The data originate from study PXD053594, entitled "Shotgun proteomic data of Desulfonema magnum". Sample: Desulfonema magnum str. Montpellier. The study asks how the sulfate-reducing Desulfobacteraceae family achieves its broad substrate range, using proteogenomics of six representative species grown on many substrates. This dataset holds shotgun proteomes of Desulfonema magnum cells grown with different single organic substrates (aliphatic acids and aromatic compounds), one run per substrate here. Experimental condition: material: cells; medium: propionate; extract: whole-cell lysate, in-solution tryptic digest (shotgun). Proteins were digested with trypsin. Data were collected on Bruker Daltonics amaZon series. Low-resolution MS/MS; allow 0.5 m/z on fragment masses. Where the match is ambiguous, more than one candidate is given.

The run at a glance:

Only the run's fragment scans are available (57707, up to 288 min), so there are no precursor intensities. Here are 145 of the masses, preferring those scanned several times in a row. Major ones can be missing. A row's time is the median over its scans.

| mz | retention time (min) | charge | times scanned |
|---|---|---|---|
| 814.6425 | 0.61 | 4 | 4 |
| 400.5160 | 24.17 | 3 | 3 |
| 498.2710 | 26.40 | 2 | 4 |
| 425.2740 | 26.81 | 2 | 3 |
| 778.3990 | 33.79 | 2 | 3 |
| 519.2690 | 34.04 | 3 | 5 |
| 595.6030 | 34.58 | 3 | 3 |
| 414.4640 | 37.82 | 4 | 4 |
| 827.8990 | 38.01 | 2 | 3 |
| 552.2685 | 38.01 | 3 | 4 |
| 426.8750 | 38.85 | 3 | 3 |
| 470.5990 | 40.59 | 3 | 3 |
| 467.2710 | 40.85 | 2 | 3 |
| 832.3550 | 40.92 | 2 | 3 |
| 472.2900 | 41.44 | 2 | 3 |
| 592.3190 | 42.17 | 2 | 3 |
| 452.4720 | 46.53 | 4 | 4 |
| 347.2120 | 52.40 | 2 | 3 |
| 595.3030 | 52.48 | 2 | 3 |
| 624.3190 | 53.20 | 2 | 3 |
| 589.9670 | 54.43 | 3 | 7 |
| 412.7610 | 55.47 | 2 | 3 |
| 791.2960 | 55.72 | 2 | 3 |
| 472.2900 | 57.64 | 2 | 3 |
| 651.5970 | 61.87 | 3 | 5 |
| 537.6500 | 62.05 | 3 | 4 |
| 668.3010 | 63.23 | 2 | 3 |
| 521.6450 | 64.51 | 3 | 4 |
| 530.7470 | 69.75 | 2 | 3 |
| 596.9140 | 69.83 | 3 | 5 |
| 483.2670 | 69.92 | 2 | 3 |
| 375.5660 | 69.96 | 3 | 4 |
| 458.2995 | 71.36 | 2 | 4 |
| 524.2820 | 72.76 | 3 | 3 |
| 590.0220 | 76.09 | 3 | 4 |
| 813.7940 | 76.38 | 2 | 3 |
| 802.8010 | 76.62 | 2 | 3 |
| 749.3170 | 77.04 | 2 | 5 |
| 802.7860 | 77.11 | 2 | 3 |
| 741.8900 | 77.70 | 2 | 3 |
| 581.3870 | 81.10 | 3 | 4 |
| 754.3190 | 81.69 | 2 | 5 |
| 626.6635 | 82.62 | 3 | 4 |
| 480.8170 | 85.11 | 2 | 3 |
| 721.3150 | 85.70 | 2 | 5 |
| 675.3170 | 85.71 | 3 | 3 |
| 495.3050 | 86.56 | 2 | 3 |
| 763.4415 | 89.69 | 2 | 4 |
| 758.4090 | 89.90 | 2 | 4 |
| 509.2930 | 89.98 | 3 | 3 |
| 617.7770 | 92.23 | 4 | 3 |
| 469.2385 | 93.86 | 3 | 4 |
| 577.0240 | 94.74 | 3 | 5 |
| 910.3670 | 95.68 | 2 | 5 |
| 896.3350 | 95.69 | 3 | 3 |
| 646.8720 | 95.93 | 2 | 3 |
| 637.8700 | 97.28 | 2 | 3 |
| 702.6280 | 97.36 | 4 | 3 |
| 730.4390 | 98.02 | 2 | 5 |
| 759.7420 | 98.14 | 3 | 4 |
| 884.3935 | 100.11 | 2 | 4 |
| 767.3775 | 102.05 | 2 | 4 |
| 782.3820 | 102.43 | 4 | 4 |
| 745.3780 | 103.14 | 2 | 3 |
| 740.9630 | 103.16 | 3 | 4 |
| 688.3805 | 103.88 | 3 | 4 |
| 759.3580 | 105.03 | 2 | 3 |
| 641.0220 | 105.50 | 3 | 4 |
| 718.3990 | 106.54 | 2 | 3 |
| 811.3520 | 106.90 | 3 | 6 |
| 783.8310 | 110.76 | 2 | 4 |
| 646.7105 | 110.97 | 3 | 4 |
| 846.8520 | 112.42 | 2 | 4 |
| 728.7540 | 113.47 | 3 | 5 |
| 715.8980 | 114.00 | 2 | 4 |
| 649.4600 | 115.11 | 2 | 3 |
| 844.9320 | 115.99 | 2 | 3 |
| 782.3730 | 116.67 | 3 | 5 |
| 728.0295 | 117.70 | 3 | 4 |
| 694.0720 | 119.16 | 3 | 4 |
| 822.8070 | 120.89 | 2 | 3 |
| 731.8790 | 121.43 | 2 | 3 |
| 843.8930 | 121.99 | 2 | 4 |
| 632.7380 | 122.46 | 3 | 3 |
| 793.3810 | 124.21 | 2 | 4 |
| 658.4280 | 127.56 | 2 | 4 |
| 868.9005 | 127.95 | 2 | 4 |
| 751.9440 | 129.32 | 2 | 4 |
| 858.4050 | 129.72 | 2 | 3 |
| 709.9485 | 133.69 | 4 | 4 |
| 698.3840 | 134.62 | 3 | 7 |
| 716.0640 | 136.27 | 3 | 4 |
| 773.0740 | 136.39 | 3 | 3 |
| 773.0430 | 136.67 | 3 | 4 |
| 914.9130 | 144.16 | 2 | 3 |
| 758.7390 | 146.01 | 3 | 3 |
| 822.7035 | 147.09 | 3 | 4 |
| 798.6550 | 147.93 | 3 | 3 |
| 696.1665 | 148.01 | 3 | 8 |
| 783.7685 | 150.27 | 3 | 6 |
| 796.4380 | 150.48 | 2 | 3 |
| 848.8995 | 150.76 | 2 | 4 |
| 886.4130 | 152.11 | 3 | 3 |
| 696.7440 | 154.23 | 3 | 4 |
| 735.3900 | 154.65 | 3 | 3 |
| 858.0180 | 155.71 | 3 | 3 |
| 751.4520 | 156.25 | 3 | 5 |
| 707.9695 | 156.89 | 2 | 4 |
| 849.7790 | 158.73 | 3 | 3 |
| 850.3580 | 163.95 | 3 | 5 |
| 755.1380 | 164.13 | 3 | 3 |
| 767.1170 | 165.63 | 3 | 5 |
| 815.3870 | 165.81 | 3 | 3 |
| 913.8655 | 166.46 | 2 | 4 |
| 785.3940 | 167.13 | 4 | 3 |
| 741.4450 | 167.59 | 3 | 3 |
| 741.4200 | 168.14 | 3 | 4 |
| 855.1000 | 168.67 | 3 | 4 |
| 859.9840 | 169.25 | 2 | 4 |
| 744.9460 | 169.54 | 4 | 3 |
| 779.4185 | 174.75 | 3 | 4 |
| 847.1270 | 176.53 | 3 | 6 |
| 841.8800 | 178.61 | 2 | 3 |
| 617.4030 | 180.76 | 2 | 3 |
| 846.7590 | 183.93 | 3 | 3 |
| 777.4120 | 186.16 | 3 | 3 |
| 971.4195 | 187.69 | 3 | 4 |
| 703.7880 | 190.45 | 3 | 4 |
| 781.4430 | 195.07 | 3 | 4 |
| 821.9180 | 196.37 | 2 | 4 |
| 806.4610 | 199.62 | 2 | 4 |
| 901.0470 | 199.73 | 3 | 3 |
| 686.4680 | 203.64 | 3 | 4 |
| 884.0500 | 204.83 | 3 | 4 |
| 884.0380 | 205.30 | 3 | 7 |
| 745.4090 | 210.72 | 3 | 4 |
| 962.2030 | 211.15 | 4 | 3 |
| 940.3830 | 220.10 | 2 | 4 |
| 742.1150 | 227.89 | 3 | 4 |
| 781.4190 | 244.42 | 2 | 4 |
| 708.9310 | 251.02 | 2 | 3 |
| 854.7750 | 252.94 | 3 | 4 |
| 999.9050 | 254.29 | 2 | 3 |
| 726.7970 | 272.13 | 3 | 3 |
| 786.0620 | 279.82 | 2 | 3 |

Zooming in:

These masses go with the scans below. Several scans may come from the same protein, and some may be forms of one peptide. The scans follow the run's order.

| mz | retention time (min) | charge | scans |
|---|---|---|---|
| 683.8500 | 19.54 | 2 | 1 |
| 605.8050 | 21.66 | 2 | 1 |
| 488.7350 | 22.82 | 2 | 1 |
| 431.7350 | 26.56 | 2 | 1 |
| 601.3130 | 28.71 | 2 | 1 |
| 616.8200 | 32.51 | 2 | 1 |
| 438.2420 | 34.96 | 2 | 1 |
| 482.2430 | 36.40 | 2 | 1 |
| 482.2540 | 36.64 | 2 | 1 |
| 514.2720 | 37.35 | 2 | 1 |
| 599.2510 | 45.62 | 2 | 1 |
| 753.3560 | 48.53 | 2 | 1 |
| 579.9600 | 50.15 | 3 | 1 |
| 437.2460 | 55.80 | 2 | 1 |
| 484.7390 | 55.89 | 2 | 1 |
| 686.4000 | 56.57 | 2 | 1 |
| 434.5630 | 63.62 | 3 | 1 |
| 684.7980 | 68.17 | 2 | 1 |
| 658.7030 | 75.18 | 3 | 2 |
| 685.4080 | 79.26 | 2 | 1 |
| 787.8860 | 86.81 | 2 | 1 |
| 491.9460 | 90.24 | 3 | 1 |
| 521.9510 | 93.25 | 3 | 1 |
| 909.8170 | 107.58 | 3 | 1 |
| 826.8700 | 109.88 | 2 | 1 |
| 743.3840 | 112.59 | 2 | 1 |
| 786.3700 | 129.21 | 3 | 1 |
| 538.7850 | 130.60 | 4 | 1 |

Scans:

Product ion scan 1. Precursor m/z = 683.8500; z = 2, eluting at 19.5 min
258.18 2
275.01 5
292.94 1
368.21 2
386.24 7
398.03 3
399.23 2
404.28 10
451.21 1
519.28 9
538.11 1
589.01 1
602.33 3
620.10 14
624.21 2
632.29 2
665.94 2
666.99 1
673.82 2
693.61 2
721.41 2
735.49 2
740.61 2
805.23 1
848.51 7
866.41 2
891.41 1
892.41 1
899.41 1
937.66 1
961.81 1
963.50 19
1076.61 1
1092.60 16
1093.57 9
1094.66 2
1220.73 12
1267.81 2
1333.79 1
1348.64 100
Best candidate: RLQAYSEDEKK
Confidence: confident
Close rivals: -
Annotation: y2 (275.01); y6++ (368.21); y3-H2O (386.24); y3 (404.28); y4 (519.28); b5 (632.29); b7 (848.51); b8 (963.50); b9 (1092.60); b9 isotope (1093.57); b10 (1220.73)

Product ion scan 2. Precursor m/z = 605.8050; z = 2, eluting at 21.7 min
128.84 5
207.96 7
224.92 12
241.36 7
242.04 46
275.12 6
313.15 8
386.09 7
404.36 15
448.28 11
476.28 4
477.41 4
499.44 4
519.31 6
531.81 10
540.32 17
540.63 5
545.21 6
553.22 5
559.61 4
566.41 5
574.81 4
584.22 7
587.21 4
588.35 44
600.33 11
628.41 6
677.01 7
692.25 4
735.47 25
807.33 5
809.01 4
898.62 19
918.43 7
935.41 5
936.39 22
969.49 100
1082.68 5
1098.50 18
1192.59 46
Relative to scan 1, the neutral mass is about 156.09 Da lighter. Recurring here: scan 1's y2, y3 and y4. Shifted by that mass: scan 1's b5 to 476.28 (b4 here), b7 to 692.25 (b6 here), b8 to 807.33 (b7 here), b9 to 936.39 (b8 here).
Best candidate: LQAYSEDEKK
Confidence: confident
Close rivals: -
Annotation: b2-NH3 (224.92); b2 (242.04); y2 (275.12); b3 (313.15); y3 (404.36); a4 (448.28); b4 (476.28); y4 (519.31); y9-H2O++ (540.32); b5-H2O (545.21); b6 (692.25); y6 (735.47); b7 (807.33); y7 (898.62); b8-H2O (918.43); b8 (936.39); y8 (969.49)

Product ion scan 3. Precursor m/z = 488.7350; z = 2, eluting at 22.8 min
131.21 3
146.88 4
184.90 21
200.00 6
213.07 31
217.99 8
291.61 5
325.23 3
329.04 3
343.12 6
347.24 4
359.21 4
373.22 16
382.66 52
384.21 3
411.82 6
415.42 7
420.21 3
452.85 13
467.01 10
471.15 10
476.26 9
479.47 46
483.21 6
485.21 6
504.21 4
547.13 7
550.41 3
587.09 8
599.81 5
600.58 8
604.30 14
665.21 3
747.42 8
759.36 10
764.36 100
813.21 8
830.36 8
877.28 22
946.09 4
Best candidate: VLC[Carbamidomethyl]QEEAK
Confidence: confident
Close rivals: -
Annotation: b2 (213.07); y2 (217.99); y3 (347.24); b3 (373.22); y6++ (382.66); y4 (476.26); parent-H2O++ (479.47); b4-H2O (483.21); y5 (604.30); y6-NH3 (747.42); b6 (759.36); y6 (764.36); b7 (830.36); y7 (877.28)

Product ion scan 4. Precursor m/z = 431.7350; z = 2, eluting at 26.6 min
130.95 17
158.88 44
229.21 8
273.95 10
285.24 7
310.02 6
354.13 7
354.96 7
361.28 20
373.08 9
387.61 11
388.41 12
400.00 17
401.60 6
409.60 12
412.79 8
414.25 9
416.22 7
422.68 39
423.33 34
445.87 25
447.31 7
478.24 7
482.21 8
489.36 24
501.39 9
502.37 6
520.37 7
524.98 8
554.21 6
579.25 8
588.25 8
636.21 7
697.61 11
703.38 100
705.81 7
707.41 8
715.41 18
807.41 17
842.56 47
Best candidate: SADVQTLK with an M+1 precursor
Confidence: confident
Close rivals: -
Annotation: a2 (130.95); b2 (158.88); b3 (273.95); b4-H2O (354.96); y3 (361.28); b4 (373.08); y7++ (387.61); parent-H2O++ (422.68); y4 (489.36); b5 (501.39); y5 (588.25); y6 (703.38); b7 (715.41)

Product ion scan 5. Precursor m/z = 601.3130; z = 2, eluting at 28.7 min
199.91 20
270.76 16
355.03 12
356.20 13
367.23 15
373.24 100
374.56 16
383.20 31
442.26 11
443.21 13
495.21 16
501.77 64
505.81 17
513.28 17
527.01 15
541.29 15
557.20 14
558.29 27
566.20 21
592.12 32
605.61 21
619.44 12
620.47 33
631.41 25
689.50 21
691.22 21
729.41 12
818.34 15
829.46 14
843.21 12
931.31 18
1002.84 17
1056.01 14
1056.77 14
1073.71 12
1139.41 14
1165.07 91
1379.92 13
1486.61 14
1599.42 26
Best candidate: AQALEMGKPEK
Confidence: confident
Close rivals: -
Annotation: b2 (199.91); a4 or y3-NH3 (356.20); b4-NH3 (367.23); y3 (373.24); b5-H2O (495.21); y9++ (501.77); b5 (513.28); y5-NH3 (541.29); y5 (558.29); y10++ (566.20); parent-H2O++ (592.12); y6 (689.50); y7 (818.34); b8 (829.46); y8 (931.31)

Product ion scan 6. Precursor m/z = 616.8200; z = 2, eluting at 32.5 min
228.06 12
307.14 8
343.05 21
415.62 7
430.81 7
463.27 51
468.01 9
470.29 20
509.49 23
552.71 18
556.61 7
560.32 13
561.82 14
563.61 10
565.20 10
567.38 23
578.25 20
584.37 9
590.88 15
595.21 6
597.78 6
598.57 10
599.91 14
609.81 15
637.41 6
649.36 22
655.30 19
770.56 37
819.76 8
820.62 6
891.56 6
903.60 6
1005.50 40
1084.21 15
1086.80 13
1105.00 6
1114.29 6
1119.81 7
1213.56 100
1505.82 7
Best candidate: VKDAGLADGVC[Carbamidomethyl]K
Confidence: confident
Close rivals: -
Annotation: b2 (228.06); y2 (307.14); b3 (343.05); y4 (463.27); y5-H2O (560.32); b6-NH3 or y11++ (567.38); y5 (578.25); b6 (584.37); b7-H2O (637.41); y6 (649.36); b7 (655.30); b8 (770.56); y10 (1005.50); b11 (1086.80)

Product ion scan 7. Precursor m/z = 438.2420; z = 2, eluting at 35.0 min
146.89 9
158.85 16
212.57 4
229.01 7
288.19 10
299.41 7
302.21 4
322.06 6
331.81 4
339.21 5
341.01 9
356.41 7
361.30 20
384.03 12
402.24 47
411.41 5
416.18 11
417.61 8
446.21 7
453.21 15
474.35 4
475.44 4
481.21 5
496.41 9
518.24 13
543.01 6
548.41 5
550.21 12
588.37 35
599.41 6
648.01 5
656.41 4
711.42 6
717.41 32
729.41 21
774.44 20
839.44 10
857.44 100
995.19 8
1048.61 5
Best candidate: TGENITIK
Confidence: confident
Close rivals: -
Annotation: y1 (146.89); b2 (158.85); b3 (288.19); y3 (361.30); b4-H2O (384.03); b4 (402.24); y4 (474.35); y5 (588.37); b6-NH3 (599.41); b7-H2O (711.42); y6 (717.41); b7 (729.41); y7 (774.44)

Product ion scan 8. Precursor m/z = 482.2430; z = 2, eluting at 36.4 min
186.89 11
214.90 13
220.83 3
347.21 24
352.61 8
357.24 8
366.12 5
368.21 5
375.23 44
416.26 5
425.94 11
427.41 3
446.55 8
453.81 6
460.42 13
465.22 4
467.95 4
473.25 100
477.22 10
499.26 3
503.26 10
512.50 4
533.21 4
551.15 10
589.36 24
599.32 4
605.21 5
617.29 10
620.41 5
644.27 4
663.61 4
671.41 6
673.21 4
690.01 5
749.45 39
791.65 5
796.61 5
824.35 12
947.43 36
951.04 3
Best candidate: ITC[Carbamidomethyl]EIATR
Confidence: confident
Close rivals: -
Annotation: y3 or a3 (347.21); b3-H2O (357.24); b3 (375.23); y7++ (425.94); y4 (460.42); parent-H2O++ (473.25); y5 (589.36); b5-H2O (599.32); b5 (617.29); y6 (749.45)

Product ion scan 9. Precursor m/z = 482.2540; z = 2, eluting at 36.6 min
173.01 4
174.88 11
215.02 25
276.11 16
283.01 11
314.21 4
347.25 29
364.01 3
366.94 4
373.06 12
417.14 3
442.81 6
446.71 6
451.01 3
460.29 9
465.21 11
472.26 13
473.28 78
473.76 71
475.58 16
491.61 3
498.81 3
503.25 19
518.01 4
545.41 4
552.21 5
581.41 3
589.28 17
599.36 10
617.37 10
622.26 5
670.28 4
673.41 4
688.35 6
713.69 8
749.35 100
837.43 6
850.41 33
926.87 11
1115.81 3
The same precursor as scan 8 and at about the same time. Recurring here: that scan's b5, y4, y5 and y6.
Best candidate: ITC[Carbamidomethyl]EIATR
Confidence: confident
Close rivals: -
Annotation: b2 (215.02); y2 (276.11); y3 (347.25); y4 (460.29); parent-H2O++ (473.28); y5 (589.28); b5-H2O (599.36); b5 (617.37); b6-H2O (670.28); b6 (688.35); y6 (749.35); y7 (850.41)

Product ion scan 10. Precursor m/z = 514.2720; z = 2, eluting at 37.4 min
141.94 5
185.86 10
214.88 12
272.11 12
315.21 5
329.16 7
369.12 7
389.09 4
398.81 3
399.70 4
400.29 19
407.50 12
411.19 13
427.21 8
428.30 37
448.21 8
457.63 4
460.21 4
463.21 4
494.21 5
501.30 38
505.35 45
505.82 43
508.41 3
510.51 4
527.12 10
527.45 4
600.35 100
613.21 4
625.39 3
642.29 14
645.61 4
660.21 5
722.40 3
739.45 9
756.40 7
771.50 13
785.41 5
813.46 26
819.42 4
Best candidate: ITNVVDNPR
Confidence: confident
Close rivals: -
Annotation: y2 (272.11); b3 (329.16); y3-NH3 (369.12); a4 (400.29); y7++ (407.50); b4-NH3 (411.19); b4 (428.30); y4 (501.30); parent-H2O++ (505.35); b5 (527.12); y5 (600.35); b6-NH3 (625.39); b6 (642.29); b7-NH3 (739.45); b7 (756.40); y7 (813.46)

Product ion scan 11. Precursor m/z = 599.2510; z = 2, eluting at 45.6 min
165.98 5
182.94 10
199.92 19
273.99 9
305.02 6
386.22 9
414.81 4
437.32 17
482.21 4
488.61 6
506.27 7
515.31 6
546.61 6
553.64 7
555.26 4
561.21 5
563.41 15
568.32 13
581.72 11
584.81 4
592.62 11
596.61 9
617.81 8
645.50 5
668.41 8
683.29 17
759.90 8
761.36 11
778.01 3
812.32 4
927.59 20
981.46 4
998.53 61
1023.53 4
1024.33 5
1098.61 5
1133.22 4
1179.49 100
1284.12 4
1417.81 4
Best candidate: AQADEDMYVR
Confidence: confident
Close rivals: -
Annotation: b4 (386.22); y3 (437.32); b5 (515.31); y4 (568.32); y5 (683.29); b7 (761.36); y6 (812.32); y7 (927.59); y8-NH3 (981.46); y8 (998.53); b9 (1023.53)

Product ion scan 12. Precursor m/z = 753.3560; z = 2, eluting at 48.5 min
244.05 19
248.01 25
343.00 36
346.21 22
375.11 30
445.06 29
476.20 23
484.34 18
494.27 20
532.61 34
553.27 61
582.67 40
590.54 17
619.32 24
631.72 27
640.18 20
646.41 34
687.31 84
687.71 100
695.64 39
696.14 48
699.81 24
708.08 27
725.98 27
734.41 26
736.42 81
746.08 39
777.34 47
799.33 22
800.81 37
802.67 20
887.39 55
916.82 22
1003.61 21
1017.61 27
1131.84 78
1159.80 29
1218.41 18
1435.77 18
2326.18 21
Best candidate: DQVFESC[Carbamidomethyl]HQSLR
Confidence: confident
Close rivals: -
Annotation: b2 (244.05); b3 (343.00); y3 (375.11); y9++ (582.67); b5 (619.32); y10++ (631.72); y5 (640.18); y11++ (696.14); y7 (887.39); b8 (1003.61); b10 (1218.41)

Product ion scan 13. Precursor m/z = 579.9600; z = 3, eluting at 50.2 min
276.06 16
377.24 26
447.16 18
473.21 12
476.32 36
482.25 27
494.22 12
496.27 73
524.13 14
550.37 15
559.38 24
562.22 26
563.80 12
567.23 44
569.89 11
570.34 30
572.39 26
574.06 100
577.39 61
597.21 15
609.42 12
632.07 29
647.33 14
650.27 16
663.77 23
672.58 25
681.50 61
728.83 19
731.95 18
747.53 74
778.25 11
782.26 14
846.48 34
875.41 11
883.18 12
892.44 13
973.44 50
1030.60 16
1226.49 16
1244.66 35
Best candidate: AQTHPADGNVGITVTTR
Confidence: confident
Close rivals: -
Annotation: y2 (276.06); y3 (377.24); b9++ (447.16); y4 (476.32); b10++ (496.27); y5-H2O (559.38); y11++ (567.23); b12-H2O++ (572.39); parent-H2O+++ (574.06); y5 (577.39); b13++ (632.07); b14++ (681.50); b15++ (731.95); y7 (747.53); b8 (778.25); b16++ (782.26); y8 (846.48); b9-NH3 (875.41); b9 (892.44); b10-H2O (973.44); b13-H2O (1244.66)

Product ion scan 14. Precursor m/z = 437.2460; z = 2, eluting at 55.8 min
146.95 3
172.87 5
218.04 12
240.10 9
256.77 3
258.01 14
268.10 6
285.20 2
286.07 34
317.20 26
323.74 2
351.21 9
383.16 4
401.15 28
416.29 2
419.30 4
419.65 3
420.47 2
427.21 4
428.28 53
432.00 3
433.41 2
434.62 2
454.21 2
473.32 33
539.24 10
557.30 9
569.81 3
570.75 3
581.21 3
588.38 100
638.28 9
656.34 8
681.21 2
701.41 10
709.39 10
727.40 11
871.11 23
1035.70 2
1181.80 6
Best candidate: DGLDGVVAK
Confidence: confident
Close rivals: -
Annotation: y2 (218.04); a3 (258.01); b3-H2O (268.10); b3 (286.07); y3 (317.20); y7++ (351.21); b4-H2O (383.16); b4 (401.15); y4 (416.29); parent-H2O++ (428.28); y5 (473.32); b6-H2O (539.24); b6 (557.30); y6 (588.38); b7-H2O (638.28); b7 (656.34); y7 (701.41); b8-H2O (709.39); b8 (727.40)

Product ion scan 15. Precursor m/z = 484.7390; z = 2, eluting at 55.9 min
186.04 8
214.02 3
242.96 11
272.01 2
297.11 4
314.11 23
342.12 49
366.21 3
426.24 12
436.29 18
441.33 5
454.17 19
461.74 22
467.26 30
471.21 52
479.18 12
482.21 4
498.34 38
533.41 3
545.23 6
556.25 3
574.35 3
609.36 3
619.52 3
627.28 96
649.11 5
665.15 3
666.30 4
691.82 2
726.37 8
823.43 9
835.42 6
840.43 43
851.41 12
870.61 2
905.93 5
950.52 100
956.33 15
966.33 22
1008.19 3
Best candidate: GANVEGHWV
Confidence: confident
Close rivals: -
Annotation: b3 (242.96); y5++ (314.11); b4 (342.12); b8++ (426.24); y3 (441.33); b5-NH3 (454.17); b5 (471.21); y4 (498.34); y5-H2O (609.36); y5 (627.28); y6 (726.37); y7-NH3 or a8 (823.43); y7 (840.43); b8 (851.41)

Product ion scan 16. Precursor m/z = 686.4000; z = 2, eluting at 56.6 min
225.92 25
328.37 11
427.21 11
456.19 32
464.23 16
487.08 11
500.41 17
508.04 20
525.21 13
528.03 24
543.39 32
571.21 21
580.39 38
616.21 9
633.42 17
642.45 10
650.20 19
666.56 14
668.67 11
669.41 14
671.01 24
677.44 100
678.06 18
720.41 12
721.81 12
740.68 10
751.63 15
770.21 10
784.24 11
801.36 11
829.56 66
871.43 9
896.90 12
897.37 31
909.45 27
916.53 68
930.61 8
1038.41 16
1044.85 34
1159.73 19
Best candidate: LVDKSPVAVQMGK
Confidence: confident
Close rivals: -
Annotation: b3 (328.37); b4 (456.19); b5 (543.39); y11++ (580.39); y6 (633.42); parent-H2O++ (677.44); y8 (829.56); y9 (916.53); y10 (1044.85); y11 (1159.73)

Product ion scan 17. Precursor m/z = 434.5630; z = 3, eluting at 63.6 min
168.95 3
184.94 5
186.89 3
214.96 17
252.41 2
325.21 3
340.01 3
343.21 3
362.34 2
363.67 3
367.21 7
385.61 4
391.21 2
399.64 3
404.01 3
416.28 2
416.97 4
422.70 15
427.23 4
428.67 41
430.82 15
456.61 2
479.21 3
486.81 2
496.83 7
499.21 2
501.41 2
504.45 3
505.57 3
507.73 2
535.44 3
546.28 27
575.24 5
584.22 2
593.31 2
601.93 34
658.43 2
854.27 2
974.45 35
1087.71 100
Best candidate: VDLNKPMSEIR
Confidence: confident
Close rivals: -
Annotation: b2 (214.96); b7++ (399.64); y7-NH3++ (422.70); parent-H2O+++ (428.67); y7++ (430.82); b9++ (507.73); y10++ (601.93); y8 (974.45); y9 (1087.71)

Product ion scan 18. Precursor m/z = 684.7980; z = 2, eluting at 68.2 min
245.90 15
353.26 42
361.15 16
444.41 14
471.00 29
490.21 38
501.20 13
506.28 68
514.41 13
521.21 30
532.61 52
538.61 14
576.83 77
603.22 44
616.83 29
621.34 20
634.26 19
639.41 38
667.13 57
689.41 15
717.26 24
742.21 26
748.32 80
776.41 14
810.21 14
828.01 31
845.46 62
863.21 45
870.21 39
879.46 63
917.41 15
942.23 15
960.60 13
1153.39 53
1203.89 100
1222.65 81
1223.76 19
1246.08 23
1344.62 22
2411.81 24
Best candidate: ESC[Carbamidomethyl]LMNQPYVK
Confidence: confident
Close rivals: -
Annotation: b4 (490.21); y4 (506.28); y9++ (576.83); b5-H2O (603.22); b5 (621.34); y5 (634.26); b6-H2O (717.26); y6 (748.32); b7 (863.21); y7 (879.46); b10 (1222.65); b10 isotope (1223.76)

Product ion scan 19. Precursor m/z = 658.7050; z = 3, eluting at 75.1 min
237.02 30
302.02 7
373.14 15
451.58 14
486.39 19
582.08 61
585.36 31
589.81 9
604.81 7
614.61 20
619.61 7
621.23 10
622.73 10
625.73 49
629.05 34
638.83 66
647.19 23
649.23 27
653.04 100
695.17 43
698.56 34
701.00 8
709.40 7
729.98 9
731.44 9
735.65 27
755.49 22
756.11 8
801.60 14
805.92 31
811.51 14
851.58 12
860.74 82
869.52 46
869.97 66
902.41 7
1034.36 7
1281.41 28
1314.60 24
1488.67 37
Best candidate: VHQTGSLSSHEIIVLPTR
Confidence: fairly confident
Close rivals: -
Annotation: b2 (237.02); y3 (373.14); y4 (486.39); b11++ (582.08); y5 (585.36); y17+++ (625.73); b12++ (638.83); parent-H2O+++ (653.04); b13++ (695.17); y6 (698.56); b15++ (801.60); y15++ (805.92); y7 (811.51); y16++ (869.97); b10 (1034.36); b14 (1488.67)

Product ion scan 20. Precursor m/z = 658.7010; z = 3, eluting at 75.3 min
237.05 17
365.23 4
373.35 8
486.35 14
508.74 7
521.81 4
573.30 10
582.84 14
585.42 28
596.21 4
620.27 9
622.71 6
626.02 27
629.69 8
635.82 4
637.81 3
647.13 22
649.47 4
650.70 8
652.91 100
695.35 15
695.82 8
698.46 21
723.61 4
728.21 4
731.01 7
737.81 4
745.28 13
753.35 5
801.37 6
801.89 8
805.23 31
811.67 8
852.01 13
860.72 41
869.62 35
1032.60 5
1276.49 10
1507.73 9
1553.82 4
The same precursor as scan 19 and at about the same time. Shared peaks include that scan's b15++, y3, y4, y5, y6, y7, y16++ and y17+++.
Best candidate: VHQTGSLSSHEIIVLPTR
Confidence: confident
Close rivals: -
Annotation: b2 (237.05); b3 (365.23); y3 (373.35); y4 (486.35); b10-H2O++ (508.74); b11-H2O++ (573.30); y5 (585.42); y17+++ (626.02); parent-H2O+++ (652.91); b13++ (695.82); y6 (698.46); b7 (723.61); b14++ (745.28); b15++ (801.89); y15++ (805.23); y7 (811.67); y16-H2O++ (860.72); y16++ (869.62); b12 (1276.49)

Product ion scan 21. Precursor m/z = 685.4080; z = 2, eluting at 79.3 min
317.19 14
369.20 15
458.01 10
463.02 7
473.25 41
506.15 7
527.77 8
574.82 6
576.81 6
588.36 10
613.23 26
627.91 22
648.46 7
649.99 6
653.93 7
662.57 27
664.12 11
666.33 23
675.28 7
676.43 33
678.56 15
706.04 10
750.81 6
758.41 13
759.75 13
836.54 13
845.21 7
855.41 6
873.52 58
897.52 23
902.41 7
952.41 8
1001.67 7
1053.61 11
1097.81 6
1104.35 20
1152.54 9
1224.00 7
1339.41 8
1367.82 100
Against scan 14, the neutral mass is about 496.32 Da heavier. The peaks in common include that scan's y3, y5 and y6. Shifted by that mass: scan 14's b4 to 897.52 (b9 here), b6 to 1053.61 (b11 here), b7 to 1152.54 (b12 here).
Best candidate: AAILKDGLDGVVAK
Confidence: confident
Close rivals: -
Annotation: y3 (317.19); b4 (369.20); y5 (473.25); b11++ (527.77); b12++ (576.81); y6 (588.36); y13++ (649.99); parent-H2O++ (676.43); y8 (758.41); y9-H2O (855.41); y9 (873.52); b9 (897.52); y10 (1001.67); b11 (1053.61); b12 (1152.54)

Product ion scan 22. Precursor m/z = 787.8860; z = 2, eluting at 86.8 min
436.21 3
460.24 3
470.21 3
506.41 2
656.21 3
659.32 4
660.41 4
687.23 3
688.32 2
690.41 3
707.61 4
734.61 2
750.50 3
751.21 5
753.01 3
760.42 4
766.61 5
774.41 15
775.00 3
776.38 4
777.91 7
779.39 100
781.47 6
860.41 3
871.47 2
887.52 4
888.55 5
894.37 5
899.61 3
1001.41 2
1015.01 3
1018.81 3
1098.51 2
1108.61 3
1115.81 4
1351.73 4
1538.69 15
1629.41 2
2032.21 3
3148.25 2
Best candidate: APGSFVEISPQDAEK
Confidence: fairly confident
Close rivals: -
Annotation: b5 (460.24); a7 (660.41); y7 (774.41); a9 (860.41); b9-NH3 (871.47); y8 (887.52); b9 (888.55); y10-NH3 (1098.51); y10 (1115.81)

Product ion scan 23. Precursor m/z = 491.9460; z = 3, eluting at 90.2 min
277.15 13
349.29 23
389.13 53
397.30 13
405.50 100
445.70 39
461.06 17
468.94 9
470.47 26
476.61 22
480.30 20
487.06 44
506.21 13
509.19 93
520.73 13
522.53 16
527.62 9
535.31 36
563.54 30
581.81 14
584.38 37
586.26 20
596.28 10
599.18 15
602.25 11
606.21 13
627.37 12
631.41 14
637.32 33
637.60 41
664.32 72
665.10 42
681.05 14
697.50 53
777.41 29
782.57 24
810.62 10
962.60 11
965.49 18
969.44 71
Best candidate: NKDLLILEEQMK
Confidence: fairly confident
Close rivals: -
Annotation: b6++ (349.29); y6++ (389.13); y7++ (445.70); b8++ (470.47); y4 (535.31); b5 (584.38); b10++ (599.18); y5 (664.32); b6 (697.50); y6 (777.41); b7 (810.62)

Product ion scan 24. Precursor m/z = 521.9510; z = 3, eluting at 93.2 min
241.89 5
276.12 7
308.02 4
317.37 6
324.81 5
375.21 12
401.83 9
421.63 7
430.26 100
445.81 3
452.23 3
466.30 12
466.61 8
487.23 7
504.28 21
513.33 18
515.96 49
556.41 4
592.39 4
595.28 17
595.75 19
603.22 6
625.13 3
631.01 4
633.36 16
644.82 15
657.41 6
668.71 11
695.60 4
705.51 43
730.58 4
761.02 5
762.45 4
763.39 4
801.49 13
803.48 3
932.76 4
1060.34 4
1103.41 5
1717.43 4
Best candidate: VLHIEIPEEEVTR
Confidence: confident
Close rivals: -
Annotation: y2 (276.12); y5++ (317.37); y3 (375.21); b7++ (401.83); y7++ (430.26); b8++ (466.30); y4 (504.28); parent-H2O+++ (515.96); b5 (592.39); b10++ (595.75); y5 (633.36); b11++ (644.82); b12++ (695.60); b6 (705.51); y6 (762.45)

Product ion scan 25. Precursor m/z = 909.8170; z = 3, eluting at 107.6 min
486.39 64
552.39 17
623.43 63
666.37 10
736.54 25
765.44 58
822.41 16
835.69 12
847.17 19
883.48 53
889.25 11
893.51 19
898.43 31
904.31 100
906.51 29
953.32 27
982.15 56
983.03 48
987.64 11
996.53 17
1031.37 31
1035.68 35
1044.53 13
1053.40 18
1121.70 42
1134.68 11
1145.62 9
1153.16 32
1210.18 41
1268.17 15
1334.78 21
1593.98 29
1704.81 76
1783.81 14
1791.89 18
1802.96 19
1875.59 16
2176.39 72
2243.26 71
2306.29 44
Best candidate: ATHLENVGNVVC[Carbamidomethyl]VGGGTGVAVLHPITR
Confidence: confident
Close rivals: -
Annotation: y4 (486.39); b5 (552.39); y5 (623.43); b6 (666.37); y6 (736.54); b7 (765.44); b8 (822.41); y7 (835.69); y17++ (847.17); y8 (906.51); y19++ (953.32); y20++ (982.15); y9-H2O or b21-H2O++ (987.64); b21++ (996.53); y21++ (1031.37); b10 (1035.68); b22++ (1053.40); b23++ (1121.70); b11 (1134.68); y23++ (1153.16); b26-H2O++ (1268.17); y14 (1334.78); y16 (1593.98); y22 (2176.39)

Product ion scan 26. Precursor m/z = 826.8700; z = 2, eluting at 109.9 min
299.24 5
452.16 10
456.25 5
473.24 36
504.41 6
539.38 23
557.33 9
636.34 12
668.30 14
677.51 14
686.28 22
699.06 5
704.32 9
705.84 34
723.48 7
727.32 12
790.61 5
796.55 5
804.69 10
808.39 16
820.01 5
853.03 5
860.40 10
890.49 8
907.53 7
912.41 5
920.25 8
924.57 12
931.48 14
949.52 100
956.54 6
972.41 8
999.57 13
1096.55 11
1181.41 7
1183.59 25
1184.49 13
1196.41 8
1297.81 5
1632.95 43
Best candidate: EINISFPESYPNDK
Confidence: confident
Close rivals: -
Annotation: b4-H2O (452.16); y4-NH3 (456.25); y4 (473.24); b5-H2O (539.38); b5 (557.33); y5 (636.34); b6-H2O (686.28); b6 (704.32); y12++ (705.84); y6 (723.48); b8-H2O (912.41); y8-H2O (931.48); y8 (949.52); b9-H2O (999.57); y9 (1096.55); y10 (1183.59); y10 isotope (1184.49)

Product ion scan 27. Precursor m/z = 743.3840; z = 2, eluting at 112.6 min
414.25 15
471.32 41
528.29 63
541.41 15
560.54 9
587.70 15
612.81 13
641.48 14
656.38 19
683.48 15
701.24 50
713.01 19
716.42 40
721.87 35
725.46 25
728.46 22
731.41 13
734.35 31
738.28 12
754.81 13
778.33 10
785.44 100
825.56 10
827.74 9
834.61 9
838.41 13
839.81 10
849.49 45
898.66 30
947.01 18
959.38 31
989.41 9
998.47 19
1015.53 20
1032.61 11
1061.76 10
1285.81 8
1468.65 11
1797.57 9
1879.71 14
Best candidate: YGGFYLGSIGGPAAR
Confidence: confident
Close rivals: -
Annotation: y4 (414.25); y5 (471.32); y6 (528.29); y7 (641.48); b6-H2O (683.48); b6 (701.24); y8 (728.46); parent-H2O++ (734.35); y9 (785.44); y10 (898.66); b10 (1015.53); y11 (1061.76)

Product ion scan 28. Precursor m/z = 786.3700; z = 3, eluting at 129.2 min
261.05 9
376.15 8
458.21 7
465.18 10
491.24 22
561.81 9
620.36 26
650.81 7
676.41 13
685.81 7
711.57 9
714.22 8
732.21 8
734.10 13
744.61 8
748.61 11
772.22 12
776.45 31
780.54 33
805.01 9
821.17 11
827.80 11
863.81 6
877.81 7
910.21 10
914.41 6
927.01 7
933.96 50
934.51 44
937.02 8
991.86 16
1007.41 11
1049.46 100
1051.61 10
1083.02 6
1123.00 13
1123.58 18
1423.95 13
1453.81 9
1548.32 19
Best candidate: IFDDPESSDNDRYVALEMLK
Confidence: fairly confident
Close rivals: -
Annotation: b2 (261.05); b3 (376.15); b4 (491.24); y9++ (561.81); y11++ (676.41); y12++ (734.10); a7 (776.45); parent-H2O+++ (780.54); y14++ (821.17); b14++ (827.80); y16++ (933.96); y17++ (991.86); b18++ or y18++ (1049.46); y19++ (1123.00)

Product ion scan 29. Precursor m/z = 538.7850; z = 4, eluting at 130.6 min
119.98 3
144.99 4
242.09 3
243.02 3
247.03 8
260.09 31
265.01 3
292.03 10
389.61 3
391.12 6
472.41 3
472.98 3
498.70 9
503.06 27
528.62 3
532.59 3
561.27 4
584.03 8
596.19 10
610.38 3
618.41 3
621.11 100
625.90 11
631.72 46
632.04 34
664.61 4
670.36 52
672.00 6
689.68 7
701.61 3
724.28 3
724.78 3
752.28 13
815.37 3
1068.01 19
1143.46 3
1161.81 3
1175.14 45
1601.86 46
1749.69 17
Best candidate: SGFVTEELKDILDSDKDIK
Confidence: confident
Close rivals: -
Annotation: F immonium (119.98); b2 (144.99); y2-H2O (242.09); b5++ (247.03); y2 (260.09); b3 (292.03); b4 (391.12); y4 (503.06); b11++ (610.38); y5 (618.41); b6 or y16+++ (621.11); b17-H2O+++ or b17-NH3+++ (625.90); b17+++ (631.72); y17+++ (670.36); y12++ (701.61); b13++ (724.78); y10-H2O (1143.46)

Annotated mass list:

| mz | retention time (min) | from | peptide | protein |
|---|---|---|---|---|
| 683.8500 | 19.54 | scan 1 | RLQAYSEDEKK | Oxidoreductase domain-containing protein (A0A975BTD4) |
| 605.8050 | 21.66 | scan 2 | LQAYSEDEKK | Oxidoreductase domain-containing protein (A0A975BTD4) |
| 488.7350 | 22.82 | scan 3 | VLC[Carbamidomethyl]QEEAK | Rubrerythrin domain-containing protein (A0A975BQ45) |
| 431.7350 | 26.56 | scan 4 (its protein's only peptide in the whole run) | SADVQTLK with an M+1 precursor | Cyclic nucleotide-binding domain-containing protein (A0A975GTT1) (rests on one peptide) |
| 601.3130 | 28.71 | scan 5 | AQALEMGKPEK | tsf |
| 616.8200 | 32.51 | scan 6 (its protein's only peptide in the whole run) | VKDAGLADGVC[Carbamidomethyl]K | DsrE/F-like protein domain-containing protein (A0A975BSV2) (rests on one peptide) |
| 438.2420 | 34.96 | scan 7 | TGENITIK | tsf |
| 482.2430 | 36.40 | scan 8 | ITC[Carbamidomethyl]EIATR | nitrate reductase (cytochrome) (A0A975BKU2) |
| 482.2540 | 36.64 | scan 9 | ITC[Carbamidomethyl]EIATR | nitrate reductase (cytochrome) (A0A975BKU2) |
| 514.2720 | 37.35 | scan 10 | ITNVVDNPR | 4-hydroxybutyryl-CoA dehydratase (A0A975GQ26) |
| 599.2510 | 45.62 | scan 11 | AQADEDMYVR | 4-hydroxybutyryl-CoA dehydratase (A0A975GQ26) |
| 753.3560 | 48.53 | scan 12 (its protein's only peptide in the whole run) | DQVFESC[Carbamidomethyl]HQSLR | Aldo/keto reductase (A0A975BWE8) (rests on one peptide) |
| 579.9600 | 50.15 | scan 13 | AQTHPADGNVGITVTTR | Acetyl-CoA acetyltransferase (A0A975GRY0) |
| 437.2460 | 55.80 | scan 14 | DGLDGVVAK | Double cache domain-containing protein (A0A975BX67) |
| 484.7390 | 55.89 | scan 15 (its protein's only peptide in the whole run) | GANVEGHWV | Dinitrogenase iron-molybdenum cofactor domain-containing protein (A0A975BP89) (rests on one peptide) |
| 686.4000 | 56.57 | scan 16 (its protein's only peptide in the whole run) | LVDKSPVAVQMGK | Enoyl-CoA hydratase domain-containing protein 3, mitochondrial (A0A975BKS0) (rests on one peptide) |
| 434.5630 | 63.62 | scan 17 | VDLNKPMSEIR | fumA |
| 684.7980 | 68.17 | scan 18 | ESC[Carbamidomethyl]LMNQPYVK | tsf |
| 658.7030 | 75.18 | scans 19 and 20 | VHQTGSLSSHEIIVLPTR | 4-hydroxybutyryl-CoA dehydratase (A0A975GQ26) |
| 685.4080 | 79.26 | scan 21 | AAILKDGLDGVVAK | Double cache domain-containing protein (A0A975BX67) |
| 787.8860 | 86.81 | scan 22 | APGSFVEISPQDAEK | nitrate reductase (cytochrome) (A0A975BKU2) |
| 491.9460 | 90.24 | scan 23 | NKDLLILEEQMK | Oxidoreductase domain-containing protein (A0A975BTD4) |
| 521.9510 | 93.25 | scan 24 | VLHIEIPEEEVTR | tig |
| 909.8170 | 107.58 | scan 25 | ATHLENVGNVVC[Carbamidomethyl]VGGGTGVAVLHPITR | Oxidoreductase domain-containing protein (A0A975BTD4) |
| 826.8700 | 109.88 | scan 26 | EINISFPESYPNDK | tig |
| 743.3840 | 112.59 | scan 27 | YGGFYLGSIGGPAAR | fumA |
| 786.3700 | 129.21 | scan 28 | IFDDPESSDNDRYVALEMLK | fumA |
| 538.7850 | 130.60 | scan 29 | SGFVTEELKDILDSDKDIK | Oxidoreductase domain-containing protein (A0A975BTD4) |

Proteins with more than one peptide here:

- Scans 1, 2, 23, 25 and 29: 5 peptides of Oxidoreductase domain-containing protein (dnm_073740, A0A975BTD4). These scans cover residues 93-119, 136-147, 165-183 and 257-267 of its 278 residues.
- Scans 5, 7 and 18: 3 peptides of Elongation factor Ts (tsf, A0A975GPF6). These scans cover residues 129-139, 155-165 and 182-189 of its 198 residues.
- Scans 8, 9 and 22: 2 peptides of nitrate reductase (cytochrome) (dnm_034450, A0A975BKU2). These scans cover residues 338-345 and 454-468 of its 540 residues.
- Scans 10, 11, 19 and 20: 3 peptides of 4-hydroxybutyryl-CoA dehydratase (dnm_056620, A0A975GQ26). These scans cover residues 27-35, 163-172 and 188-205 of its 478 residues.
- Scans 14 and 21: 2 peptides of Double cache domain-containing protein (dnm_090360, A0A975BX67). These scans cover residues 41-54 of its 153 residues.
- Scans 17, 27 and 28: 3 peptides of Fumarate hydratase class I (fumA, A0A975BU05). These scans cover residues 71-90, 357-367 and 473-487 of its 535 residues.
- Scans 24 and 26: 2 peptides of Trigger factor (tig, A0A975BN53). These scans cover residues 14-26 and 215-228 of its 430 residues.